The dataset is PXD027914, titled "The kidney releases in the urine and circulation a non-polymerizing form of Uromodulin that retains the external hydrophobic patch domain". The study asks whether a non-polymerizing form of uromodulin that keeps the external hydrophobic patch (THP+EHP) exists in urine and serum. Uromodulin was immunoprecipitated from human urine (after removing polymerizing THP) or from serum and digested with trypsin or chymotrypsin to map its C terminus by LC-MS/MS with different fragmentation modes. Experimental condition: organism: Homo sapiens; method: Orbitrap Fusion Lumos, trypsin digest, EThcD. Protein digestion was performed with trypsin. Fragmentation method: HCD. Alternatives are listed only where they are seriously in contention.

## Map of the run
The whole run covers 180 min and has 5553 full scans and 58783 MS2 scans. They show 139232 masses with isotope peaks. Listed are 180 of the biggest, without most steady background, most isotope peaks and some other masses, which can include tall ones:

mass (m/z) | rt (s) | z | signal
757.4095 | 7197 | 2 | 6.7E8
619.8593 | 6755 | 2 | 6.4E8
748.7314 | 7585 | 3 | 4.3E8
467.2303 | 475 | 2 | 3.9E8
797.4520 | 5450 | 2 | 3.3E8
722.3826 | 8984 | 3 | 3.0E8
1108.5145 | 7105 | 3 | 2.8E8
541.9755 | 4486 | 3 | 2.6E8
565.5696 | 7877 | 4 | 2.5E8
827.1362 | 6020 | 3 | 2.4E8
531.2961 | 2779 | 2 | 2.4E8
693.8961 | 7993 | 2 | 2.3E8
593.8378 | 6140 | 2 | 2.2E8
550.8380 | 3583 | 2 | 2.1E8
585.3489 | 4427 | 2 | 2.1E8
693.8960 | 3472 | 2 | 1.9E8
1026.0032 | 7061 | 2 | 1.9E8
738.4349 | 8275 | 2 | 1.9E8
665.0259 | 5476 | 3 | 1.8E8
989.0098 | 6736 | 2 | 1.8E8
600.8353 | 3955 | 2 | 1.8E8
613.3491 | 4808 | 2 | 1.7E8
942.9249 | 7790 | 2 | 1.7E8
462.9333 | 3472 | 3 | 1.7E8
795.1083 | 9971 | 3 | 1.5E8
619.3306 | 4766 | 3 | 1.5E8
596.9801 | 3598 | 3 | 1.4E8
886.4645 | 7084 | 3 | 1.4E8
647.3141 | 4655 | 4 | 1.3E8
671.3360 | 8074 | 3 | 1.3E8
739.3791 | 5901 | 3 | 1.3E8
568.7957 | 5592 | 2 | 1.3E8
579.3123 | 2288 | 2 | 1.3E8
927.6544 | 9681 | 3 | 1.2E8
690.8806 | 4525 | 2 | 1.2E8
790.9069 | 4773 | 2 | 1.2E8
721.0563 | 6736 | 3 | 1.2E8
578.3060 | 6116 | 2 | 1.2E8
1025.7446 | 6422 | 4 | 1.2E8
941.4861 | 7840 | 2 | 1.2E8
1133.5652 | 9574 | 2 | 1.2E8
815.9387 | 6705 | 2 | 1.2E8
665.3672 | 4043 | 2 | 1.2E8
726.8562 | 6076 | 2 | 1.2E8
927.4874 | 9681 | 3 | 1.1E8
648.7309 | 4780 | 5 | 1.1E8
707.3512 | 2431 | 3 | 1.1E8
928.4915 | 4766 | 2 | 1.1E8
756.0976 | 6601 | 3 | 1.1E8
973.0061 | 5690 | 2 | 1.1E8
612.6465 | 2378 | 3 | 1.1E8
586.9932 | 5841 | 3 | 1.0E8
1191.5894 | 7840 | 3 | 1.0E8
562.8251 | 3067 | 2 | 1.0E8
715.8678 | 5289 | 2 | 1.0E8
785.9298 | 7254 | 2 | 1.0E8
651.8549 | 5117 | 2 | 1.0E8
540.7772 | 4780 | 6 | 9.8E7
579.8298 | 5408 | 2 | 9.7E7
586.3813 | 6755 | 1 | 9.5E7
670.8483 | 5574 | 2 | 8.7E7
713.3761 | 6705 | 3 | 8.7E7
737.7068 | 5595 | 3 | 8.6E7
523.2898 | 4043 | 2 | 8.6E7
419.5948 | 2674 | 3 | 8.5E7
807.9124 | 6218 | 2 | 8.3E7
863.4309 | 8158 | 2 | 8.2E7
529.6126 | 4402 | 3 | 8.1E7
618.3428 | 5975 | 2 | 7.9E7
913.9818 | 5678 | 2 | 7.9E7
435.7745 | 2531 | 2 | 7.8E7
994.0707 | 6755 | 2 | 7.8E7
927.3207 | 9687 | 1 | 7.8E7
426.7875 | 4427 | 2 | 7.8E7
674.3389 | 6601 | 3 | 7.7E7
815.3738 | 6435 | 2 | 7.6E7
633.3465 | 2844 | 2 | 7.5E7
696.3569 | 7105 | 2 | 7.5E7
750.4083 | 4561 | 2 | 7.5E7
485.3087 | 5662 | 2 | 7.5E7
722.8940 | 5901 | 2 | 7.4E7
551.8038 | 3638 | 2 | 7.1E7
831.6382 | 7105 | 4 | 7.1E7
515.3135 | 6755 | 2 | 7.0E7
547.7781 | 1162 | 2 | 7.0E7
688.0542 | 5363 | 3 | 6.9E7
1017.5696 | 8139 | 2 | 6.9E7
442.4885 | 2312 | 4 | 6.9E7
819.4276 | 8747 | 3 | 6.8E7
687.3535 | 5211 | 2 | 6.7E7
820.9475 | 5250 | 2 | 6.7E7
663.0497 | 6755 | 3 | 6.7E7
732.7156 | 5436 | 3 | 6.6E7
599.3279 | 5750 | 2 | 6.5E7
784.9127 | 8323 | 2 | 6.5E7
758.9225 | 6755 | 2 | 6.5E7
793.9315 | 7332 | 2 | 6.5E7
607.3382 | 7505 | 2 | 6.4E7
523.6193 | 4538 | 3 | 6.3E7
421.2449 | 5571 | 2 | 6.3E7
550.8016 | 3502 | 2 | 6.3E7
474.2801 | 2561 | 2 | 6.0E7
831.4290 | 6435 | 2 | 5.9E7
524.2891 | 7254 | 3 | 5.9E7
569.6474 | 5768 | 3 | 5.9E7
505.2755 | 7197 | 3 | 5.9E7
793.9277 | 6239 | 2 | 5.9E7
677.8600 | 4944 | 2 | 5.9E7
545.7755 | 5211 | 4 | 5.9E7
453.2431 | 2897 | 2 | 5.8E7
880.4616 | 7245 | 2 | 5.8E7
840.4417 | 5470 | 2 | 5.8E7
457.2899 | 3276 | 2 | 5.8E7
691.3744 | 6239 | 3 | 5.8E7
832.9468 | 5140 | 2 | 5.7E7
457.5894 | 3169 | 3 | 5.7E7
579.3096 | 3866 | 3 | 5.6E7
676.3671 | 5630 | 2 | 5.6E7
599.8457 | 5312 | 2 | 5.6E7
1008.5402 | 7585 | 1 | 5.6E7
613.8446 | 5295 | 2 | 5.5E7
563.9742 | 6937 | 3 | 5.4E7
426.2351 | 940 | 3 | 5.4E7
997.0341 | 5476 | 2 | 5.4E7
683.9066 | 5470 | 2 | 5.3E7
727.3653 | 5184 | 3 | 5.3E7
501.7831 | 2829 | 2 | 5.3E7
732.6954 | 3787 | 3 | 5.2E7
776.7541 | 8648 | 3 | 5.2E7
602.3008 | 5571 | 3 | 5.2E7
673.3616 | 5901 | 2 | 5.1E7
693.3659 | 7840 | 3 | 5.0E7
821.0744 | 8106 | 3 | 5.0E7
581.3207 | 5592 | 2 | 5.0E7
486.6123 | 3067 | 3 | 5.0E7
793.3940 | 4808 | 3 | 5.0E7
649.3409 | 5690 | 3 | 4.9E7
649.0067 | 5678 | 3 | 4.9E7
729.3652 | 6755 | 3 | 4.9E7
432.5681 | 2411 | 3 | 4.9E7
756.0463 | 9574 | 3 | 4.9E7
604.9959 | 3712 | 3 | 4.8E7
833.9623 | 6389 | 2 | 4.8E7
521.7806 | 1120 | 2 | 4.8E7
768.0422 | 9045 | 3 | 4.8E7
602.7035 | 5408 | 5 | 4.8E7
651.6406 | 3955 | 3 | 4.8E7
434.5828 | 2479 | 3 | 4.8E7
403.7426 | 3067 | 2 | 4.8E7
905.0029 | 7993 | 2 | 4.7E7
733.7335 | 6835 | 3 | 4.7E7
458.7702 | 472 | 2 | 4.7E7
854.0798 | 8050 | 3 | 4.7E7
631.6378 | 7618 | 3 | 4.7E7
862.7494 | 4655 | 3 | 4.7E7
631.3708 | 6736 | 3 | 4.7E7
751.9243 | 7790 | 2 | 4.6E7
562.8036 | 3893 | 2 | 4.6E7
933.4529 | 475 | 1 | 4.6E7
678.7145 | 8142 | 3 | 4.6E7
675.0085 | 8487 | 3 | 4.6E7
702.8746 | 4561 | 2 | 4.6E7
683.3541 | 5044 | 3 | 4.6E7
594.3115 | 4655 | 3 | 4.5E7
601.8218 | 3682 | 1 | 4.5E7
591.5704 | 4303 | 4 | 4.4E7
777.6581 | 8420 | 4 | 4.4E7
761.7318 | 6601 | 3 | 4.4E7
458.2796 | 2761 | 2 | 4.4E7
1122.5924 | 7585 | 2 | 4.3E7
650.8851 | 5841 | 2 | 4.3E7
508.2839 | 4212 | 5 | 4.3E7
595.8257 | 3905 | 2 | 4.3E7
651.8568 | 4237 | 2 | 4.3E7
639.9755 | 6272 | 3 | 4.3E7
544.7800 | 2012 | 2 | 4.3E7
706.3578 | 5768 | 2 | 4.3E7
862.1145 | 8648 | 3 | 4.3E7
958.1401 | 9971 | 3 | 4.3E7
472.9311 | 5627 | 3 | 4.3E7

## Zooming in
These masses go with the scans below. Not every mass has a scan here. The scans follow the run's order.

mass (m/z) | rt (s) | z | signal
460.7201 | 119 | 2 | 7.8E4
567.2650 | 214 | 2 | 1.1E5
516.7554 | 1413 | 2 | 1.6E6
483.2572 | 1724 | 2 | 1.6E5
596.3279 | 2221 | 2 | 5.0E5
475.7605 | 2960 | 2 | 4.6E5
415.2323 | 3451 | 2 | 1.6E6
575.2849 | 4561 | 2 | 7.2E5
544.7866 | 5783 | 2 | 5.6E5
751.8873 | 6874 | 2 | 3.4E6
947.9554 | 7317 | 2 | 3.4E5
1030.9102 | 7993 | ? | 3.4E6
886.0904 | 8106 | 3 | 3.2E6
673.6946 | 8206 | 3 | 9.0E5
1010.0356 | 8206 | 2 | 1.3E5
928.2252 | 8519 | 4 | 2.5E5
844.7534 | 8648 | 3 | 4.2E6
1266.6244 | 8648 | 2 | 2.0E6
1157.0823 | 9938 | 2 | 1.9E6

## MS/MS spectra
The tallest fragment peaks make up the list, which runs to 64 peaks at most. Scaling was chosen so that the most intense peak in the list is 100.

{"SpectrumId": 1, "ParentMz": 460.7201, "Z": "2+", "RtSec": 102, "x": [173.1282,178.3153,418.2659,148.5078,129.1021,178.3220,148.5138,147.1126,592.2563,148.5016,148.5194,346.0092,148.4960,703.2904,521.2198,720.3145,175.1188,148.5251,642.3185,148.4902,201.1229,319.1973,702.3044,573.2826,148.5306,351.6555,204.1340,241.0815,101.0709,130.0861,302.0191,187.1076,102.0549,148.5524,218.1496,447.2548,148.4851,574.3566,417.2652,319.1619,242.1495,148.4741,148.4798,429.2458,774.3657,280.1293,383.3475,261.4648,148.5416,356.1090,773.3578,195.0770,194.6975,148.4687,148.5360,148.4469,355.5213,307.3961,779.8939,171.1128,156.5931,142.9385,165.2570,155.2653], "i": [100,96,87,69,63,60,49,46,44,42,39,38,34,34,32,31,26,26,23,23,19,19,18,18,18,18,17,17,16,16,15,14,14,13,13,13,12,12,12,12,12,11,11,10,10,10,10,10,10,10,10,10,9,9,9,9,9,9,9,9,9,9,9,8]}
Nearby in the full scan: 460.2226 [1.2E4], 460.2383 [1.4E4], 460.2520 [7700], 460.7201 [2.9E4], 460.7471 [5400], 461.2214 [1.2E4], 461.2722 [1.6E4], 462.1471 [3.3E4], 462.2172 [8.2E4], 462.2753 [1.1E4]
Putative IDs:
  SLQASDDGK	95%
Peak labels: 173.1282 a(2) | 129.1021 y(1)-H2O | 147.1126 y(1) | 592.2563 y(6) | 703.2904 y(7)-NH3 | 521.2198 y(5) | 720.3145 y(7) | 201.1229 b(2) | 702.3044 y(7)-H2O | 351.6555 y(7)-H2O(2+) | 204.1340 y(2) | 101.0709 imm(Q) | 130.0861 y(1)-NH3 | 187.1076 y(2)-NH3 | 319.1619 y(3)

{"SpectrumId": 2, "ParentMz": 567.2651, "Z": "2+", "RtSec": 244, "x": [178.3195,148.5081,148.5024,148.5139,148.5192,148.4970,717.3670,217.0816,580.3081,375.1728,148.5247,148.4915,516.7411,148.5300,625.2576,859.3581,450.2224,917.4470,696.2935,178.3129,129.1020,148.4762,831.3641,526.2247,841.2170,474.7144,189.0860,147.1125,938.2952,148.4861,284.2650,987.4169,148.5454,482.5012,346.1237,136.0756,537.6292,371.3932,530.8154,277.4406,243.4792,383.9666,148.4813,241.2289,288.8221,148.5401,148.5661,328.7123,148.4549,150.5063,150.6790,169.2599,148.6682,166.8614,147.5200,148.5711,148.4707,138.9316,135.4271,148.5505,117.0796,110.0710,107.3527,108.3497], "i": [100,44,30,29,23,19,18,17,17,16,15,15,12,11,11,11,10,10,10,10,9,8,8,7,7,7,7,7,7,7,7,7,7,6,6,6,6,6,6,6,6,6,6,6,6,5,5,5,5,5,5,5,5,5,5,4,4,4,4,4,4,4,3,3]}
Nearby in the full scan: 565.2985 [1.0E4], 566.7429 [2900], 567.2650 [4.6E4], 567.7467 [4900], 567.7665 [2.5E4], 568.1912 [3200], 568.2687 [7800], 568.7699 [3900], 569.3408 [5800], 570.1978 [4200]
Putative IDs:
  TDEAHAAYQK	99%
Peak labels: 717.3670 y(6) | 217.0816 b(2) | 580.3081 y(5) | 516.7411 y(9)(2+) | 625.2576 b(6) | 859.3581 b(8) | 450.2224 y(8)-H2O(2+) | 917.4470 y(8) | 696.2935 b(7) | 129.1020 y(1)-H2O | 831.3641 a(8) | 189.0860 a(2) | 147.1125 y(1) | 987.4169 b(9) | 346.1237 b(3) | 136.0756 imm(Y) | 110.0710 imm(H)

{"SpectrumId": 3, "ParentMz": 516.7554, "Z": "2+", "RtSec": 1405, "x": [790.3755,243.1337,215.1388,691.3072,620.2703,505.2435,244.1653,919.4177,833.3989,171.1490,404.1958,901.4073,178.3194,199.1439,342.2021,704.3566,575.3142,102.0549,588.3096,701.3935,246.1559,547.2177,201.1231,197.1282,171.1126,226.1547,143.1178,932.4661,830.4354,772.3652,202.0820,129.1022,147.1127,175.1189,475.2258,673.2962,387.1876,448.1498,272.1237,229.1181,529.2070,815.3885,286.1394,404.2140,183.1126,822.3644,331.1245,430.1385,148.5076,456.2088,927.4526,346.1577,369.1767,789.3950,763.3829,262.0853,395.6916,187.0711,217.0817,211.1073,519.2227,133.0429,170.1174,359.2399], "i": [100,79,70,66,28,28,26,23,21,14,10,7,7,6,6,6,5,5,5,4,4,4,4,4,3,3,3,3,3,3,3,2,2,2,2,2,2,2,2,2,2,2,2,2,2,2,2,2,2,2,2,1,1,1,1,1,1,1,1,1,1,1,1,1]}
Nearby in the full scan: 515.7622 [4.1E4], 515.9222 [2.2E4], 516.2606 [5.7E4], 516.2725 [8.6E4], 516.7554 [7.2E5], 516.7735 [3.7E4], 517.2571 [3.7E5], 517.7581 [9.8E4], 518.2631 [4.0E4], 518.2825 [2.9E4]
Putative IDs:
  LEVADTC[Carbamidomethyl]PK	99%
Peak labels: 790.3755 y(7) | 243.1337 b(2) | 215.1388 a(2) | 691.3072 y(6) | 620.2703 y(5) | 505.2435 y(4) | 244.1653 y(2) | 919.4177 y(8) | 404.1958 y(3) | 901.4073 y(8)-H2O | 342.2021 b(3) | 102.0549 imm(E) | 201.1231 int(EV-CO) | 171.1126 int(VA) | 226.1547 y(2)-H2O | 143.1178 int(VA-CO) | 772.3652 y(7)-H2O | 129.1022 y(1)-H2O | 147.1127 y(1) | 673.2962 y(6)-H2O | 387.1876 int(VADT) | 448.1498 int(ADTC[Carbamidomethyl]) | 229.1181 int(EV) | 286.1394 int(VAD) | 346.1577 y(6)(2+) | 262.0853 int(TC[Carbamidomethyl]) | 395.6916 y(7)(2+) | 187.0711 int(AD) | 217.0817 int(DT) | 211.1073 int(EV-H2O) | 133.0429 imm(C(cam))

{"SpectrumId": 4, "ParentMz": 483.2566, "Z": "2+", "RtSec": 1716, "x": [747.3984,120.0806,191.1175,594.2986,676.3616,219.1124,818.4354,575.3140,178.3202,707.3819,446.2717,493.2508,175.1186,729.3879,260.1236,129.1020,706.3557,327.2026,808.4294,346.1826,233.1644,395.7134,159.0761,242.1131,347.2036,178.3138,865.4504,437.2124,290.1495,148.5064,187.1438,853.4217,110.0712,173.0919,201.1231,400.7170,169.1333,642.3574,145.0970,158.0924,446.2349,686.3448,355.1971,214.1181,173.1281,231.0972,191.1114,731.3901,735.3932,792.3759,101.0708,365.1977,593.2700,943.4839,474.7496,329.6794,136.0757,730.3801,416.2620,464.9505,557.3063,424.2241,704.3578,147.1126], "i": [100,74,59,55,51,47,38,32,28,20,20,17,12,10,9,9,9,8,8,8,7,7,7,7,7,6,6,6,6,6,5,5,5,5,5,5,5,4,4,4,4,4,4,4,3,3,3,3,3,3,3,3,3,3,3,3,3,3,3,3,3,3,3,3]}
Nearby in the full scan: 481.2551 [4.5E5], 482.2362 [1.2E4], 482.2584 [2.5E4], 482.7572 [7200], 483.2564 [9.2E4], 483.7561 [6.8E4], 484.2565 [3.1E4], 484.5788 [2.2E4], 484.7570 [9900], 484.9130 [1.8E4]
Putative IDs:
  FAATEVTAR	99%
Peak labels: 747.3984 y(7) | 120.0806 imm(F) | 191.1175 a(2) | 676.3616 y(6) | 219.1124 b(2) | 818.4354 y(8) | 575.3140 y(5) | 446.2717 y(4) | 175.1186 y(1) | 729.3879 y(7)-H2O | 347.2036 y(3) | 290.1495 b(3) | 173.0919 int(AT) | 201.1231 int(VT) | 400.7170 y(8)-H2O(2+) | 145.0970 int(AT-CO) | 158.0924 y(1)-NH3 | 173.1281 int(VT-CO) | 231.0972 int(TE) | 365.1977 y(7)-H2O(2+) | 329.6794 y(6)-H2O(2+) | 557.3063 y(5)-H2O

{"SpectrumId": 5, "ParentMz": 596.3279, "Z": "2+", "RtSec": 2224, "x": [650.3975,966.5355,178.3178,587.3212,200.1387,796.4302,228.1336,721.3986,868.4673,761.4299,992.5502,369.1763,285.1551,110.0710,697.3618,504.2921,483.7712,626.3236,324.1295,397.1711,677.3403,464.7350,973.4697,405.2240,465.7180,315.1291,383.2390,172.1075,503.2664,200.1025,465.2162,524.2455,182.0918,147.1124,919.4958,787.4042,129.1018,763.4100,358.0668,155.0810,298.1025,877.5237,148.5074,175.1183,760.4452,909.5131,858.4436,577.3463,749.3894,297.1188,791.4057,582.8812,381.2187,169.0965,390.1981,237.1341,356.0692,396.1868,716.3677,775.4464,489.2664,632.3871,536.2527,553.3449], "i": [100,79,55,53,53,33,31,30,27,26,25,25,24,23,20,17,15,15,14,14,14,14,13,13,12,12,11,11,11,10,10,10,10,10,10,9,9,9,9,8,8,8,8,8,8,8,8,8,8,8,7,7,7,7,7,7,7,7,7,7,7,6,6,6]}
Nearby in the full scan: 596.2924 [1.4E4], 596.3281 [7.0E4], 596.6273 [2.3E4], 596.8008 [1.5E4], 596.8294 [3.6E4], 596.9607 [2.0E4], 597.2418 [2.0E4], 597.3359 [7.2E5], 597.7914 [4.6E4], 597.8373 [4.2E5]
Putative IDs:
  QADVQPGLHVK	99%
Peak labels: 650.3975 y(6) | 587.3212 p-H2O(2+) | 761.4299 y(7)-NH3 | 992.5502 y(9) | 110.0710 imm(H) | 504.2921 int(PGLHV) | 397.1711 b(4)-NH3 | 464.7350 b(9)-H2O(2+) | 405.2240 int(PGLH) | 315.1291 b(3) | 383.2390 y(3) | 172.1075 a(2) | 200.1025 b(2) | 524.2455 b(5)-H2O | 182.0918 b(2)-H2O | 147.1124 y(1) | 129.1018 y(1)-H2O | 298.1025 b(3)-NH3 | 877.5237 y(8) | 297.1188 b(3)-H2O | 791.4057 b(8)-H2O | 381.2187 y(7)-NH3(2+) | 396.1868 b(4)-H2O | 553.3449 y(5)

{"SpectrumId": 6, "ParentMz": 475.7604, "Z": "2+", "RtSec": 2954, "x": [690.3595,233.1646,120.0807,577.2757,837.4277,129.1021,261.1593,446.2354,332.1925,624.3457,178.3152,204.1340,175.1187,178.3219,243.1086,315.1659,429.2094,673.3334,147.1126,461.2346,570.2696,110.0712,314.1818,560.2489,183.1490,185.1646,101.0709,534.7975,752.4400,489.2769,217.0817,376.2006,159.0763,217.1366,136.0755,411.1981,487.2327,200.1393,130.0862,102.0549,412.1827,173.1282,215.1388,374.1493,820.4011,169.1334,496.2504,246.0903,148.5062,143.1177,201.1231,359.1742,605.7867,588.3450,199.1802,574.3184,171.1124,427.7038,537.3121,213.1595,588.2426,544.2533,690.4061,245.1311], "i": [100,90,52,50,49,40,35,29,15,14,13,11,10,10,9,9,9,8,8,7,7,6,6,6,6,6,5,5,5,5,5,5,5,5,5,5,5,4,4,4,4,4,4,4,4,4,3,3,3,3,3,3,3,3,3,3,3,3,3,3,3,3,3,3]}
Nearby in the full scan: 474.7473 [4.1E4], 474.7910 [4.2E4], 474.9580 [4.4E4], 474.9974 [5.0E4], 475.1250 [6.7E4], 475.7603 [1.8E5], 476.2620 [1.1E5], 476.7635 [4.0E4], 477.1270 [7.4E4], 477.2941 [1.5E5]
Putative IDs:
  IFLMNQGK	99%
Peak labels: 690.3595 y(6) | 233.1646 a(2) | 120.0807 imm(F) | 577.2757 y(5) | 837.4277 y(7) | 129.1021 y(1)-H2O | 261.1593 b(2) | 446.2354 y(4) | 332.1925 y(3) | 204.1340 y(2) | 243.1086 int(NQ) | 315.1659 y(3)-NH3 | 429.2094 y(4)-NH3 | 673.3334 y(6)-NH3 | 147.1126 y(1) | 314.1818 y(3)-H2O | 560.2489 y(5)-NH3 | 101.0709 imm(Q) | 217.1366 int(LM-CO) | 487.2327 int(LMNQ) | 130.0862 y(1)-NH3 | 374.1493 int(MNQ) | 820.4011 y(7)-NH3 | 246.0903 int(MN) | 359.1742 int(LMN) | 245.1311 int(LM)

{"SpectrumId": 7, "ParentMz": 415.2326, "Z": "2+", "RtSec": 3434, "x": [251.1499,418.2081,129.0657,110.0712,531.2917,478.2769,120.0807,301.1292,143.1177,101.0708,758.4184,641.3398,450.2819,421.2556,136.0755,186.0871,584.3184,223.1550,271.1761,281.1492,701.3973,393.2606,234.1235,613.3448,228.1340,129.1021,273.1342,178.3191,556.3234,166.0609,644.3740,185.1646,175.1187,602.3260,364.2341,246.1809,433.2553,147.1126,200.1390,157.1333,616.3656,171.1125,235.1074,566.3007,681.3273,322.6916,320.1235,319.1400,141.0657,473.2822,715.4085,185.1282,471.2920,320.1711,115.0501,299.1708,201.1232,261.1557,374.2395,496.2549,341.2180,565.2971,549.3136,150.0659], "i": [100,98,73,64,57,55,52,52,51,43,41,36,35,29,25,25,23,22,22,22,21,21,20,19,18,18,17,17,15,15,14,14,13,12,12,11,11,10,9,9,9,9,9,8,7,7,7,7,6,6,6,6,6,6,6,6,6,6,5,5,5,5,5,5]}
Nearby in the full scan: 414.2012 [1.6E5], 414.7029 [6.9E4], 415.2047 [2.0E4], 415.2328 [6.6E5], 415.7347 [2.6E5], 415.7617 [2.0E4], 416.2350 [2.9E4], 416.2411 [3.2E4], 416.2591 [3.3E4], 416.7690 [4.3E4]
Putative IDs:
  AGGILHYV	99%
Peak labels: 418.2081 y(3) | 129.0657 b(2) | 110.0712 imm(H) | 531.2917 y(4) | 101.0708 a(2) | 758.4184 y(7) | 421.2556 int(GILH) | 136.0755 imm(Y) | 186.0871 b(3) | 271.1761 a(4) | 281.1492 y(2) | 701.3973 y(6) | 228.1340 int(GGI) | 644.3740 y(5) | 364.2341 int(ILH) | 322.6916 y(5)(2+) | 299.1708 b(4) | 341.2180 int(GGIL) | 549.3136 b(6)

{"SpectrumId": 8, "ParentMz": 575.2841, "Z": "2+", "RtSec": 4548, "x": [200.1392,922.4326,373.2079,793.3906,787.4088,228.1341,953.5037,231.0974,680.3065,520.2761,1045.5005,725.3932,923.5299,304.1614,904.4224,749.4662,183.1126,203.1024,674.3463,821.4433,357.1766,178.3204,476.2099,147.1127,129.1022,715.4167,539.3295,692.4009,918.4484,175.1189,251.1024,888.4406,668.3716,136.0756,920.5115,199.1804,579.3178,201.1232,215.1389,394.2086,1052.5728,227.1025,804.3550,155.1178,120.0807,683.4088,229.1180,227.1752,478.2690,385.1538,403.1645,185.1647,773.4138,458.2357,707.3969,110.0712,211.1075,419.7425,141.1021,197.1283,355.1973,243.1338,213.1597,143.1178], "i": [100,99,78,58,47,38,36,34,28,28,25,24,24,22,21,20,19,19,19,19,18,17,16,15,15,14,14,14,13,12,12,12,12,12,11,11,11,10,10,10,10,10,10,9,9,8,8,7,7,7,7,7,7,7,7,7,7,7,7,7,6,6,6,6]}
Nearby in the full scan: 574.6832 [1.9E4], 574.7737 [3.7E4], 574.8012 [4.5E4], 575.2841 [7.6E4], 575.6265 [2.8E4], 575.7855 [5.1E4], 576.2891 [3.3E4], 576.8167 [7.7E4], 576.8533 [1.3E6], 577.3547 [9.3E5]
Putative IDs:
  NLELC[Carbamidomethyl]FPEK	99%
Peak labels: 200.1392 a(2) | 922.4326 y(7) | 373.2079 y(3) | 793.3906 y(6) | 228.1341 b(2) | 680.3065 y(5) | 520.2761 y(4) | 904.4224 y(7)-H2O | 357.1766 b(3) | 147.1127 y(1) | 129.1022 y(1)-H2O | 215.1389 int(LE-CO) | 227.1025 int(PE) | 120.0807 imm(F) | 385.1538 int(ELC[Carbamidomethyl]-H2O) | 403.1645 int(ELC[Carbamidomethyl]) | 211.1075 b(2)-NH3 | 355.1973 y(3)-H2O | 243.1338 int(LE)

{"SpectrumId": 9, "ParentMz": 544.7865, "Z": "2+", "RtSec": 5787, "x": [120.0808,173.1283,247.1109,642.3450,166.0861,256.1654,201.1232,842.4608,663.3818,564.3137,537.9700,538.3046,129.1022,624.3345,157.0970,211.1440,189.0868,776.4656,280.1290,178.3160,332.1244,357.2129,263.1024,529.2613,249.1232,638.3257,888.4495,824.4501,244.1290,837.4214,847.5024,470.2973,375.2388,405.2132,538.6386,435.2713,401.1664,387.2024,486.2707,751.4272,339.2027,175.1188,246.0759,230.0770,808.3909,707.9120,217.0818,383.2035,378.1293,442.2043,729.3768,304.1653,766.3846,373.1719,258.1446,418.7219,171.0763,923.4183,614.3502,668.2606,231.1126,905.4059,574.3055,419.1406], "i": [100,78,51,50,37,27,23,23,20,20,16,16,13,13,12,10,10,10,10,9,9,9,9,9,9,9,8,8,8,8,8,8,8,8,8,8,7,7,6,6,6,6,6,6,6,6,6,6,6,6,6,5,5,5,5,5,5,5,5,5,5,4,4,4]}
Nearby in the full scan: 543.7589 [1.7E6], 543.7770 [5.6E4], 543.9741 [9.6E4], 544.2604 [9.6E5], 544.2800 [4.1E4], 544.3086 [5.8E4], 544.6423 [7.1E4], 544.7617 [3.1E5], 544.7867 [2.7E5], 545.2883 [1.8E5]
Putative IDs:
  SLGDLDKLPM	98%
Peak labels: 173.1283 a(2) | 247.1109 y(2) | 201.1232 b(2) | 842.4608 b(8) | 357.2129 int(LDK) | 888.4495 y(8) | 824.4501 b(8)-H2O | 470.2973 int(LDKL) | 401.1664 int(GDLD) | 729.3768 b(7) | 373.1719 b(4) | 258.1446 b(3)

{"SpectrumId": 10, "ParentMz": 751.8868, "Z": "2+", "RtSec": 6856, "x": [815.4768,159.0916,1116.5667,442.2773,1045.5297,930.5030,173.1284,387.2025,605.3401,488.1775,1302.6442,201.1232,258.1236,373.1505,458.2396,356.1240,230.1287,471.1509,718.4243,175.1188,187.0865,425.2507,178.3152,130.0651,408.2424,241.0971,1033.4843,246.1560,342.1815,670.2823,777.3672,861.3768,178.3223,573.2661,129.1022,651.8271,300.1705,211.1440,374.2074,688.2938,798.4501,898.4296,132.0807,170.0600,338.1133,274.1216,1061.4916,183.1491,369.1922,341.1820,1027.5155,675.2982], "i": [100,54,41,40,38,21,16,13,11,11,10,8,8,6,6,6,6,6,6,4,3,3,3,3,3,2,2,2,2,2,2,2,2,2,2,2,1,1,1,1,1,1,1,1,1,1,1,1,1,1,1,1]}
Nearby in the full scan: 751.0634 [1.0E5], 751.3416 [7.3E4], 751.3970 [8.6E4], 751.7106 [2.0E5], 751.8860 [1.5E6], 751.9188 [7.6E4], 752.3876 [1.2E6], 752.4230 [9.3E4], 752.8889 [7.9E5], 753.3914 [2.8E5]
Putative IDs:
  SLWADDPLYPVAR	99%
Peak labels: 815.4768 y(7) | 159.0916 imm(W) | 1116.5667 y(10) | 442.2773 y(4) | 1045.5297 y(9) | 930.5030 y(8) | 173.1284 a(2) | 387.2025 b(3) | 605.3401 y(5) | 488.1775 int(WADD) | 1302.6442 y(11) | 201.1232 b(2) | 258.1236 int(WA) | 373.1505 int(WAD) | 458.2396 b(4) | 230.1287 int(WA-CO) | 718.4243 y(6) | 175.1188 y(1) | 425.2507 y(4)-NH3 | 408.2424 y(7)(2+) | 246.1560 y(2) | 670.2823 b(6)-H2O | 573.2661 b(5) | 651.8271 y(11)(2+) | 300.1705 int(LW) | 211.1440 int(PL) | 374.2074 int(PLY) | 688.2938 b(6) | 798.4501 y(7)-NH3 | 898.4296 b(8) | 1061.4916 b(9) | 183.1491 int(PL-CO) | 369.1922 b(3)-H2O | 1027.5155 y(9)-H2O

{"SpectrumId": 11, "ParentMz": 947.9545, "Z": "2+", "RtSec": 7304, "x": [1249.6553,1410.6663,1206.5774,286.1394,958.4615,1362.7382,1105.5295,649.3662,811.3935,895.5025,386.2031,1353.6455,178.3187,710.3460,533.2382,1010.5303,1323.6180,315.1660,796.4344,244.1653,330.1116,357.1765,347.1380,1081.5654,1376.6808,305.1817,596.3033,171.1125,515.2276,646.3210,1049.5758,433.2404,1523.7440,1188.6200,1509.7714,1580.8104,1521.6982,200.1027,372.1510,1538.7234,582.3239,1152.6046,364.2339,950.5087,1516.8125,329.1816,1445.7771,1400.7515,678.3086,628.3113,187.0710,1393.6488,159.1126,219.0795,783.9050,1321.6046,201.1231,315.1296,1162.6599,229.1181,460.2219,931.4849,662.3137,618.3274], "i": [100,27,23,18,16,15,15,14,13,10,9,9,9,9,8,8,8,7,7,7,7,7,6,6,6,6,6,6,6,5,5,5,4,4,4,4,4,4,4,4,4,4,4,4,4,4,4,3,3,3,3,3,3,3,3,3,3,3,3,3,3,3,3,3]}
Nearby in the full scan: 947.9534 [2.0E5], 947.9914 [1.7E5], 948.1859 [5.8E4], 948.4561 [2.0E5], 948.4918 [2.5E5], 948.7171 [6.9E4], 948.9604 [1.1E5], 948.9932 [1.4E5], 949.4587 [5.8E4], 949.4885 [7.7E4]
Putative IDs:
  GLDAQGFTFFTNYQSAK	99%
Peak labels: 1410.6663 y(12) | 1206.5774 y(10) | 286.1394 b(3) | 958.4615 y(8) | 1105.5295 y(9) | 811.3935 y(7) | 1353.6455 y(11) | 710.3460 y(6) | 357.1765 b(4) | 305.1817 y(3) | 596.3033 y(5) | 171.1125 b(2) | 433.2404 y(4) | 1521.6982 y(13)-NH3 | 372.1510 int(DAQG) | 1538.7234 y(13) | 329.1816 a(4) | 1393.6488 y(12)-NH3 | 201.1231 y(2)-NH3 | 315.1296 int(DAQ)
Looks chimeric with: SVQAM[Oxidation]LPAADVFPYTIR, 2+, precursor 947.99. Ions: 315.1660 b(3) | 386.2031 b(4) | 533.2382 b(5) | 646.3210 b(6) | 649.3662 y(5) | 796.4344 y(6) | 895.5025 y(7) | 1010.5303 y(8) | 1081.5654 y(9) | 1152.6046 y(10) | 1249.6553 y(11) | 1362.7382 y(12) | 1509.7714 y(13) | 1580.8104 y(14)

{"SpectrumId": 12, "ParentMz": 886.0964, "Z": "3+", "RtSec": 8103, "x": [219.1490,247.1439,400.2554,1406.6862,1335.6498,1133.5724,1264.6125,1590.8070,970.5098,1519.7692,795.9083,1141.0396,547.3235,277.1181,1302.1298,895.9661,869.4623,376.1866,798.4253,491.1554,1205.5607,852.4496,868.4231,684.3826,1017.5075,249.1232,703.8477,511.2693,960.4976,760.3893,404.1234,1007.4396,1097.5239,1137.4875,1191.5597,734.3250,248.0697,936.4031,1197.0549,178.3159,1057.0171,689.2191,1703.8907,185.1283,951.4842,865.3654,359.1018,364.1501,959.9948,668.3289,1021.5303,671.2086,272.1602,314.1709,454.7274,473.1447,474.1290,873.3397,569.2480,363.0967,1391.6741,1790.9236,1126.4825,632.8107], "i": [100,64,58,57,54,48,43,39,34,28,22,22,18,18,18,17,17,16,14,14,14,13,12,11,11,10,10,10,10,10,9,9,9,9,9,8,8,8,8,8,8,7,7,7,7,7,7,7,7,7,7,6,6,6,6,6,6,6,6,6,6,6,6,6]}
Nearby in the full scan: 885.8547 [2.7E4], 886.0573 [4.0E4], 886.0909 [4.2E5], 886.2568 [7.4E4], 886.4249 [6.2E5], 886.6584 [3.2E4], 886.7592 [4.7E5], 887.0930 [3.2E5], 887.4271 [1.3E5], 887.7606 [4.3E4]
Putative IDs:
  VFESC[Carbamidomethyl]DQSIALAAMYTANHFPGVK	90%
Peak labels: 219.1490 a(2) | 247.1439 b(2) | 400.2554 y(4) | 1406.6862 y(13) | 1335.6498 y(12) | 1133.5724 y(10) | 1264.6125 y(11) | 1590.8070 y(15) | 970.5098 y(9) | 1519.7692 y(14) | 795.9083 y(15)(2+) | 1141.0396 y(21)(2+) | 547.3235 y(5) | 277.1181 int(FE) | 895.9661 y(17)(2+) | 869.4623 y(8) | 376.1866 b(3) | 798.4253 y(7) | 491.1554 int(SC[Carbamidomethyl]DQ) | 1205.5607 y(22)(2+) | 852.4496 y(16)(2+) | 684.3826 y(6) | 1017.5075 y(19)(2+) | 249.1232 int(FE-CO) | 703.8477 y(13)(2+) | 960.4976 y(18)(2+) isotope | 760.3893 y(14)(2+) | 404.1234 int(C[Carbamidomethyl]DQ) | 1097.5239 y(20)(2+) | 1137.4875 b(10) | 248.0697 int(SC[Carbamidomethyl]) | 1703.8907 y(16) | 185.1283 int(IA) | 951.4842 y(18)-NH3(2+) | 364.1501 int(FES) | 959.9948 y(18)(2+) | 668.3289 y(12)(2+) | 272.1602 int(SIA) | 363.0967 int(SC[Carbamidomethyl]D) | 1790.9236 y(17) | 632.8107 y(11)(2+)

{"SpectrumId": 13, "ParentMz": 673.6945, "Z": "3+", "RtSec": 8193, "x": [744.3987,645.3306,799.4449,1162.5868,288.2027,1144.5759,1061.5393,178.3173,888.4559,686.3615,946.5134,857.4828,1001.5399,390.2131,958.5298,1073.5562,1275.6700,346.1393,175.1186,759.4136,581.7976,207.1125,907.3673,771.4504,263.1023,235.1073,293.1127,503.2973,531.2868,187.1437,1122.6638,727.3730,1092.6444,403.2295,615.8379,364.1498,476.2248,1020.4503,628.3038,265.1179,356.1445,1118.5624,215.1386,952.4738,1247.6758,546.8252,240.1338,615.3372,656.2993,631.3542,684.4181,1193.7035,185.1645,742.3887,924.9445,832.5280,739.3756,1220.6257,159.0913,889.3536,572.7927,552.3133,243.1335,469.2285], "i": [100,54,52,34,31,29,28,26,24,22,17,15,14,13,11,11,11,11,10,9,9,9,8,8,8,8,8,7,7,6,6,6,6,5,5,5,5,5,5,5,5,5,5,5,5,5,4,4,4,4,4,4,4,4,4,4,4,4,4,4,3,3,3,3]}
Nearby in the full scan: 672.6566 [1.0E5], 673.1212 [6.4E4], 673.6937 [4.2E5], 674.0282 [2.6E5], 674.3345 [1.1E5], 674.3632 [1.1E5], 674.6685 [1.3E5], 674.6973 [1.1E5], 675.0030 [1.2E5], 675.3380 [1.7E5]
Putative IDs:
  DGFRPIIFDTIVNQDIR	99%
Peak labels: 744.3987 y(6) | 645.3306 y(5) | 799.4449 b(7) | 1162.5868 b(10) | 288.2027 y(2) | 1144.5759 b(10)-H2O | 1061.5393 b(9) | 686.3615 b(6) | 946.5134 b(8) | 857.4828 y(7) | 958.5298 y(8) | 1073.5562 y(9) | 1275.6700 b(11) | 175.1186 y(1) | 581.7976 b(10)(2+) | 771.4504 a(7) | 263.1023 int(FD) | 235.1073 int(FD-CO) | 531.2868 y(4) | 187.1437 int(TI-CO) | 727.3730 y(6)-NH3 | 403.2295 y(3) | 476.2248 b(4) | 628.3038 y(5)-NH3 | 215.1386 int(TI) | 1247.6758 a(11) | 1220.6257 y(10) | 572.7927 b(10)-H2O(2+)
Looks chimeric with: YEATSPEELLEQQIGWK, 3+, precursor 674.33. Ions: 293.1127 b(2) | 364.1498 b(3) | 390.2131 y(3) | 503.2973 y(4) | 631.3542 y(5) | 759.4136 y(6) | 888.4559 y(7) | 907.3673 b(8) | 1001.5399 y(8) | 1020.4503 b(9)

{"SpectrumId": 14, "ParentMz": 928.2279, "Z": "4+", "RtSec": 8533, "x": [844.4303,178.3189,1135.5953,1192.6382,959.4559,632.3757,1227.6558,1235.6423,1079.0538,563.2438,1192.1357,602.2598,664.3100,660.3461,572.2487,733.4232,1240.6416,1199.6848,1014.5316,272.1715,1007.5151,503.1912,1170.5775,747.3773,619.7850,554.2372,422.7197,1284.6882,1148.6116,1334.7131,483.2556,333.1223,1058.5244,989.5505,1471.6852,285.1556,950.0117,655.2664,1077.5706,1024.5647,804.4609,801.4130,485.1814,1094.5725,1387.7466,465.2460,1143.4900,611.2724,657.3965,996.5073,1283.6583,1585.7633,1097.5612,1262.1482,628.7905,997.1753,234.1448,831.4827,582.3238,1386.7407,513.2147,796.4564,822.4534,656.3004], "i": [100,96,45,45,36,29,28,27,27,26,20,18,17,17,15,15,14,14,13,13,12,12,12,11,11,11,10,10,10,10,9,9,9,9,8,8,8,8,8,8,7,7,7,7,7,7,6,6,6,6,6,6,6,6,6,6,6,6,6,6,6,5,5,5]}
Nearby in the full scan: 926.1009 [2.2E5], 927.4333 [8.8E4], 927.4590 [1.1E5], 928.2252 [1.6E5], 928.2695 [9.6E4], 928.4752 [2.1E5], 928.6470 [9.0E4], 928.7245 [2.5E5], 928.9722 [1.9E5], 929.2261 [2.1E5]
Putative IDs: unidentified

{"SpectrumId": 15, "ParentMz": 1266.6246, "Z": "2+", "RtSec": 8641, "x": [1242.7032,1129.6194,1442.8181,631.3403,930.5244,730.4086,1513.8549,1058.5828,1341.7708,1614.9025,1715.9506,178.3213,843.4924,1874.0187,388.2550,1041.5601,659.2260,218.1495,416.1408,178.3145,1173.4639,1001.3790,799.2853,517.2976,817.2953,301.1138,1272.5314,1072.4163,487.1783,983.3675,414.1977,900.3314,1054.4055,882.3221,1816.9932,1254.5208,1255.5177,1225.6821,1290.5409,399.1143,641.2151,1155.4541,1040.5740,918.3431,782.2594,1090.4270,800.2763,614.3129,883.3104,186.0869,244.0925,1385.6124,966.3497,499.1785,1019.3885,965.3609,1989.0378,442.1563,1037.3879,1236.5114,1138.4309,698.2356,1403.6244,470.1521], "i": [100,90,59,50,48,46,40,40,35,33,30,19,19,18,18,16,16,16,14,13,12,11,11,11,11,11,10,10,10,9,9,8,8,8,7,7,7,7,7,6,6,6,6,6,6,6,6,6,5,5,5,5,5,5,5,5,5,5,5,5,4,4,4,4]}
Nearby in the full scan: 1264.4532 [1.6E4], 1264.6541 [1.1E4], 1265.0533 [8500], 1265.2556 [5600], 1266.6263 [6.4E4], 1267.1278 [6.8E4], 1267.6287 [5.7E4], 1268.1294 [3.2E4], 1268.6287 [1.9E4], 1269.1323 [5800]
Putative IDs:
  ANDDAGDGTTTATVLAQSIVNEGLKA	99%
Peak labels: 1242.7032 y(12) | 1129.6194 y(11) | 1442.8181 y(14) | 631.3403 y(6) | 930.5244 y(9) | 730.4086 y(7) | 1513.8549 y(15) | 1058.5828 y(10) | 1341.7708 y(13) | 1614.9025 y(16) | 1715.9506 y(17) | 843.4924 y(8) | 1874.0187 y(19) | 388.2550 y(4) | 1041.5601 y(10)-NH3 | 659.2260 b(7) | 218.1495 y(2) | 416.1408 b(4) | 1173.4639 b(13)-H2O | 1001.3790 b(11)-H2O | 799.2853 b(9)-H2O | 517.2976 y(5) | 817.2953 b(9) | 301.1138 b(3) | 1272.5314 b(14)-H2O | 1072.4163 b(12)-H2O | 487.1783 b(5) | 414.1977 int(NEGL) | 900.3314 b(10)-H2O | 1816.9932 y(18) | 1225.6821 y(12)-NH3 | 1290.5409 b(14) | 399.1143 b(4)-NH3 | 641.2151 b(7)-H2O | 1040.5740 y(10)-H2O | 918.3431 b(10) | 1090.4270 b(12) | 614.3129 y(6)-NH3 | 186.0869 b(2) | 244.0925 int(NE) | 1385.6124 b(15)-H2O | 1019.3885 b(11) | 1989.0378 y(20) | 698.2356 b(8)-H2O | 1403.6244 b(15) | 470.1521 b(5)-NH3

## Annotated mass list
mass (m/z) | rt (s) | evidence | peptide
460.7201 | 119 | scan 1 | SLQASDDGK
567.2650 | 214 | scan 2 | TDEAHAAYQK
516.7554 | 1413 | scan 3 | LEVADTC[Carbamidomethyl]PK
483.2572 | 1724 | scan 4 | FAATEVTAR
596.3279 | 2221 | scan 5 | QADVQPGLHVK
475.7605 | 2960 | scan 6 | IFLMNQGK
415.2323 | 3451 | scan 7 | AGGILHYV
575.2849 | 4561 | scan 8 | NLELC[Carbamidomethyl]FPEK
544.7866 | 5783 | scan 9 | SLGDLDKLPM
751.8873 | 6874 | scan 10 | SLWADDPLYPVAR
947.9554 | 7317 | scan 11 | GLDAQGFTFFTNYQSAK
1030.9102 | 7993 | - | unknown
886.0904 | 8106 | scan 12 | VFESC[Carbamidomethyl]DQSIALAAMYTANHFPGVK
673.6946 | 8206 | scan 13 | DGFRPIIFDTIVNQDIR
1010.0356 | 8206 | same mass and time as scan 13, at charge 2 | DGFRPIIFDTIVNQDIR
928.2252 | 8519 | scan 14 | unknown
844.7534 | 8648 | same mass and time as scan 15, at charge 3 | ANDDAGDGTTTATVLAQSIVNEGLKA
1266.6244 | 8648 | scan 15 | ANDDAGDGTTTATVLAQSIVNEGLKA
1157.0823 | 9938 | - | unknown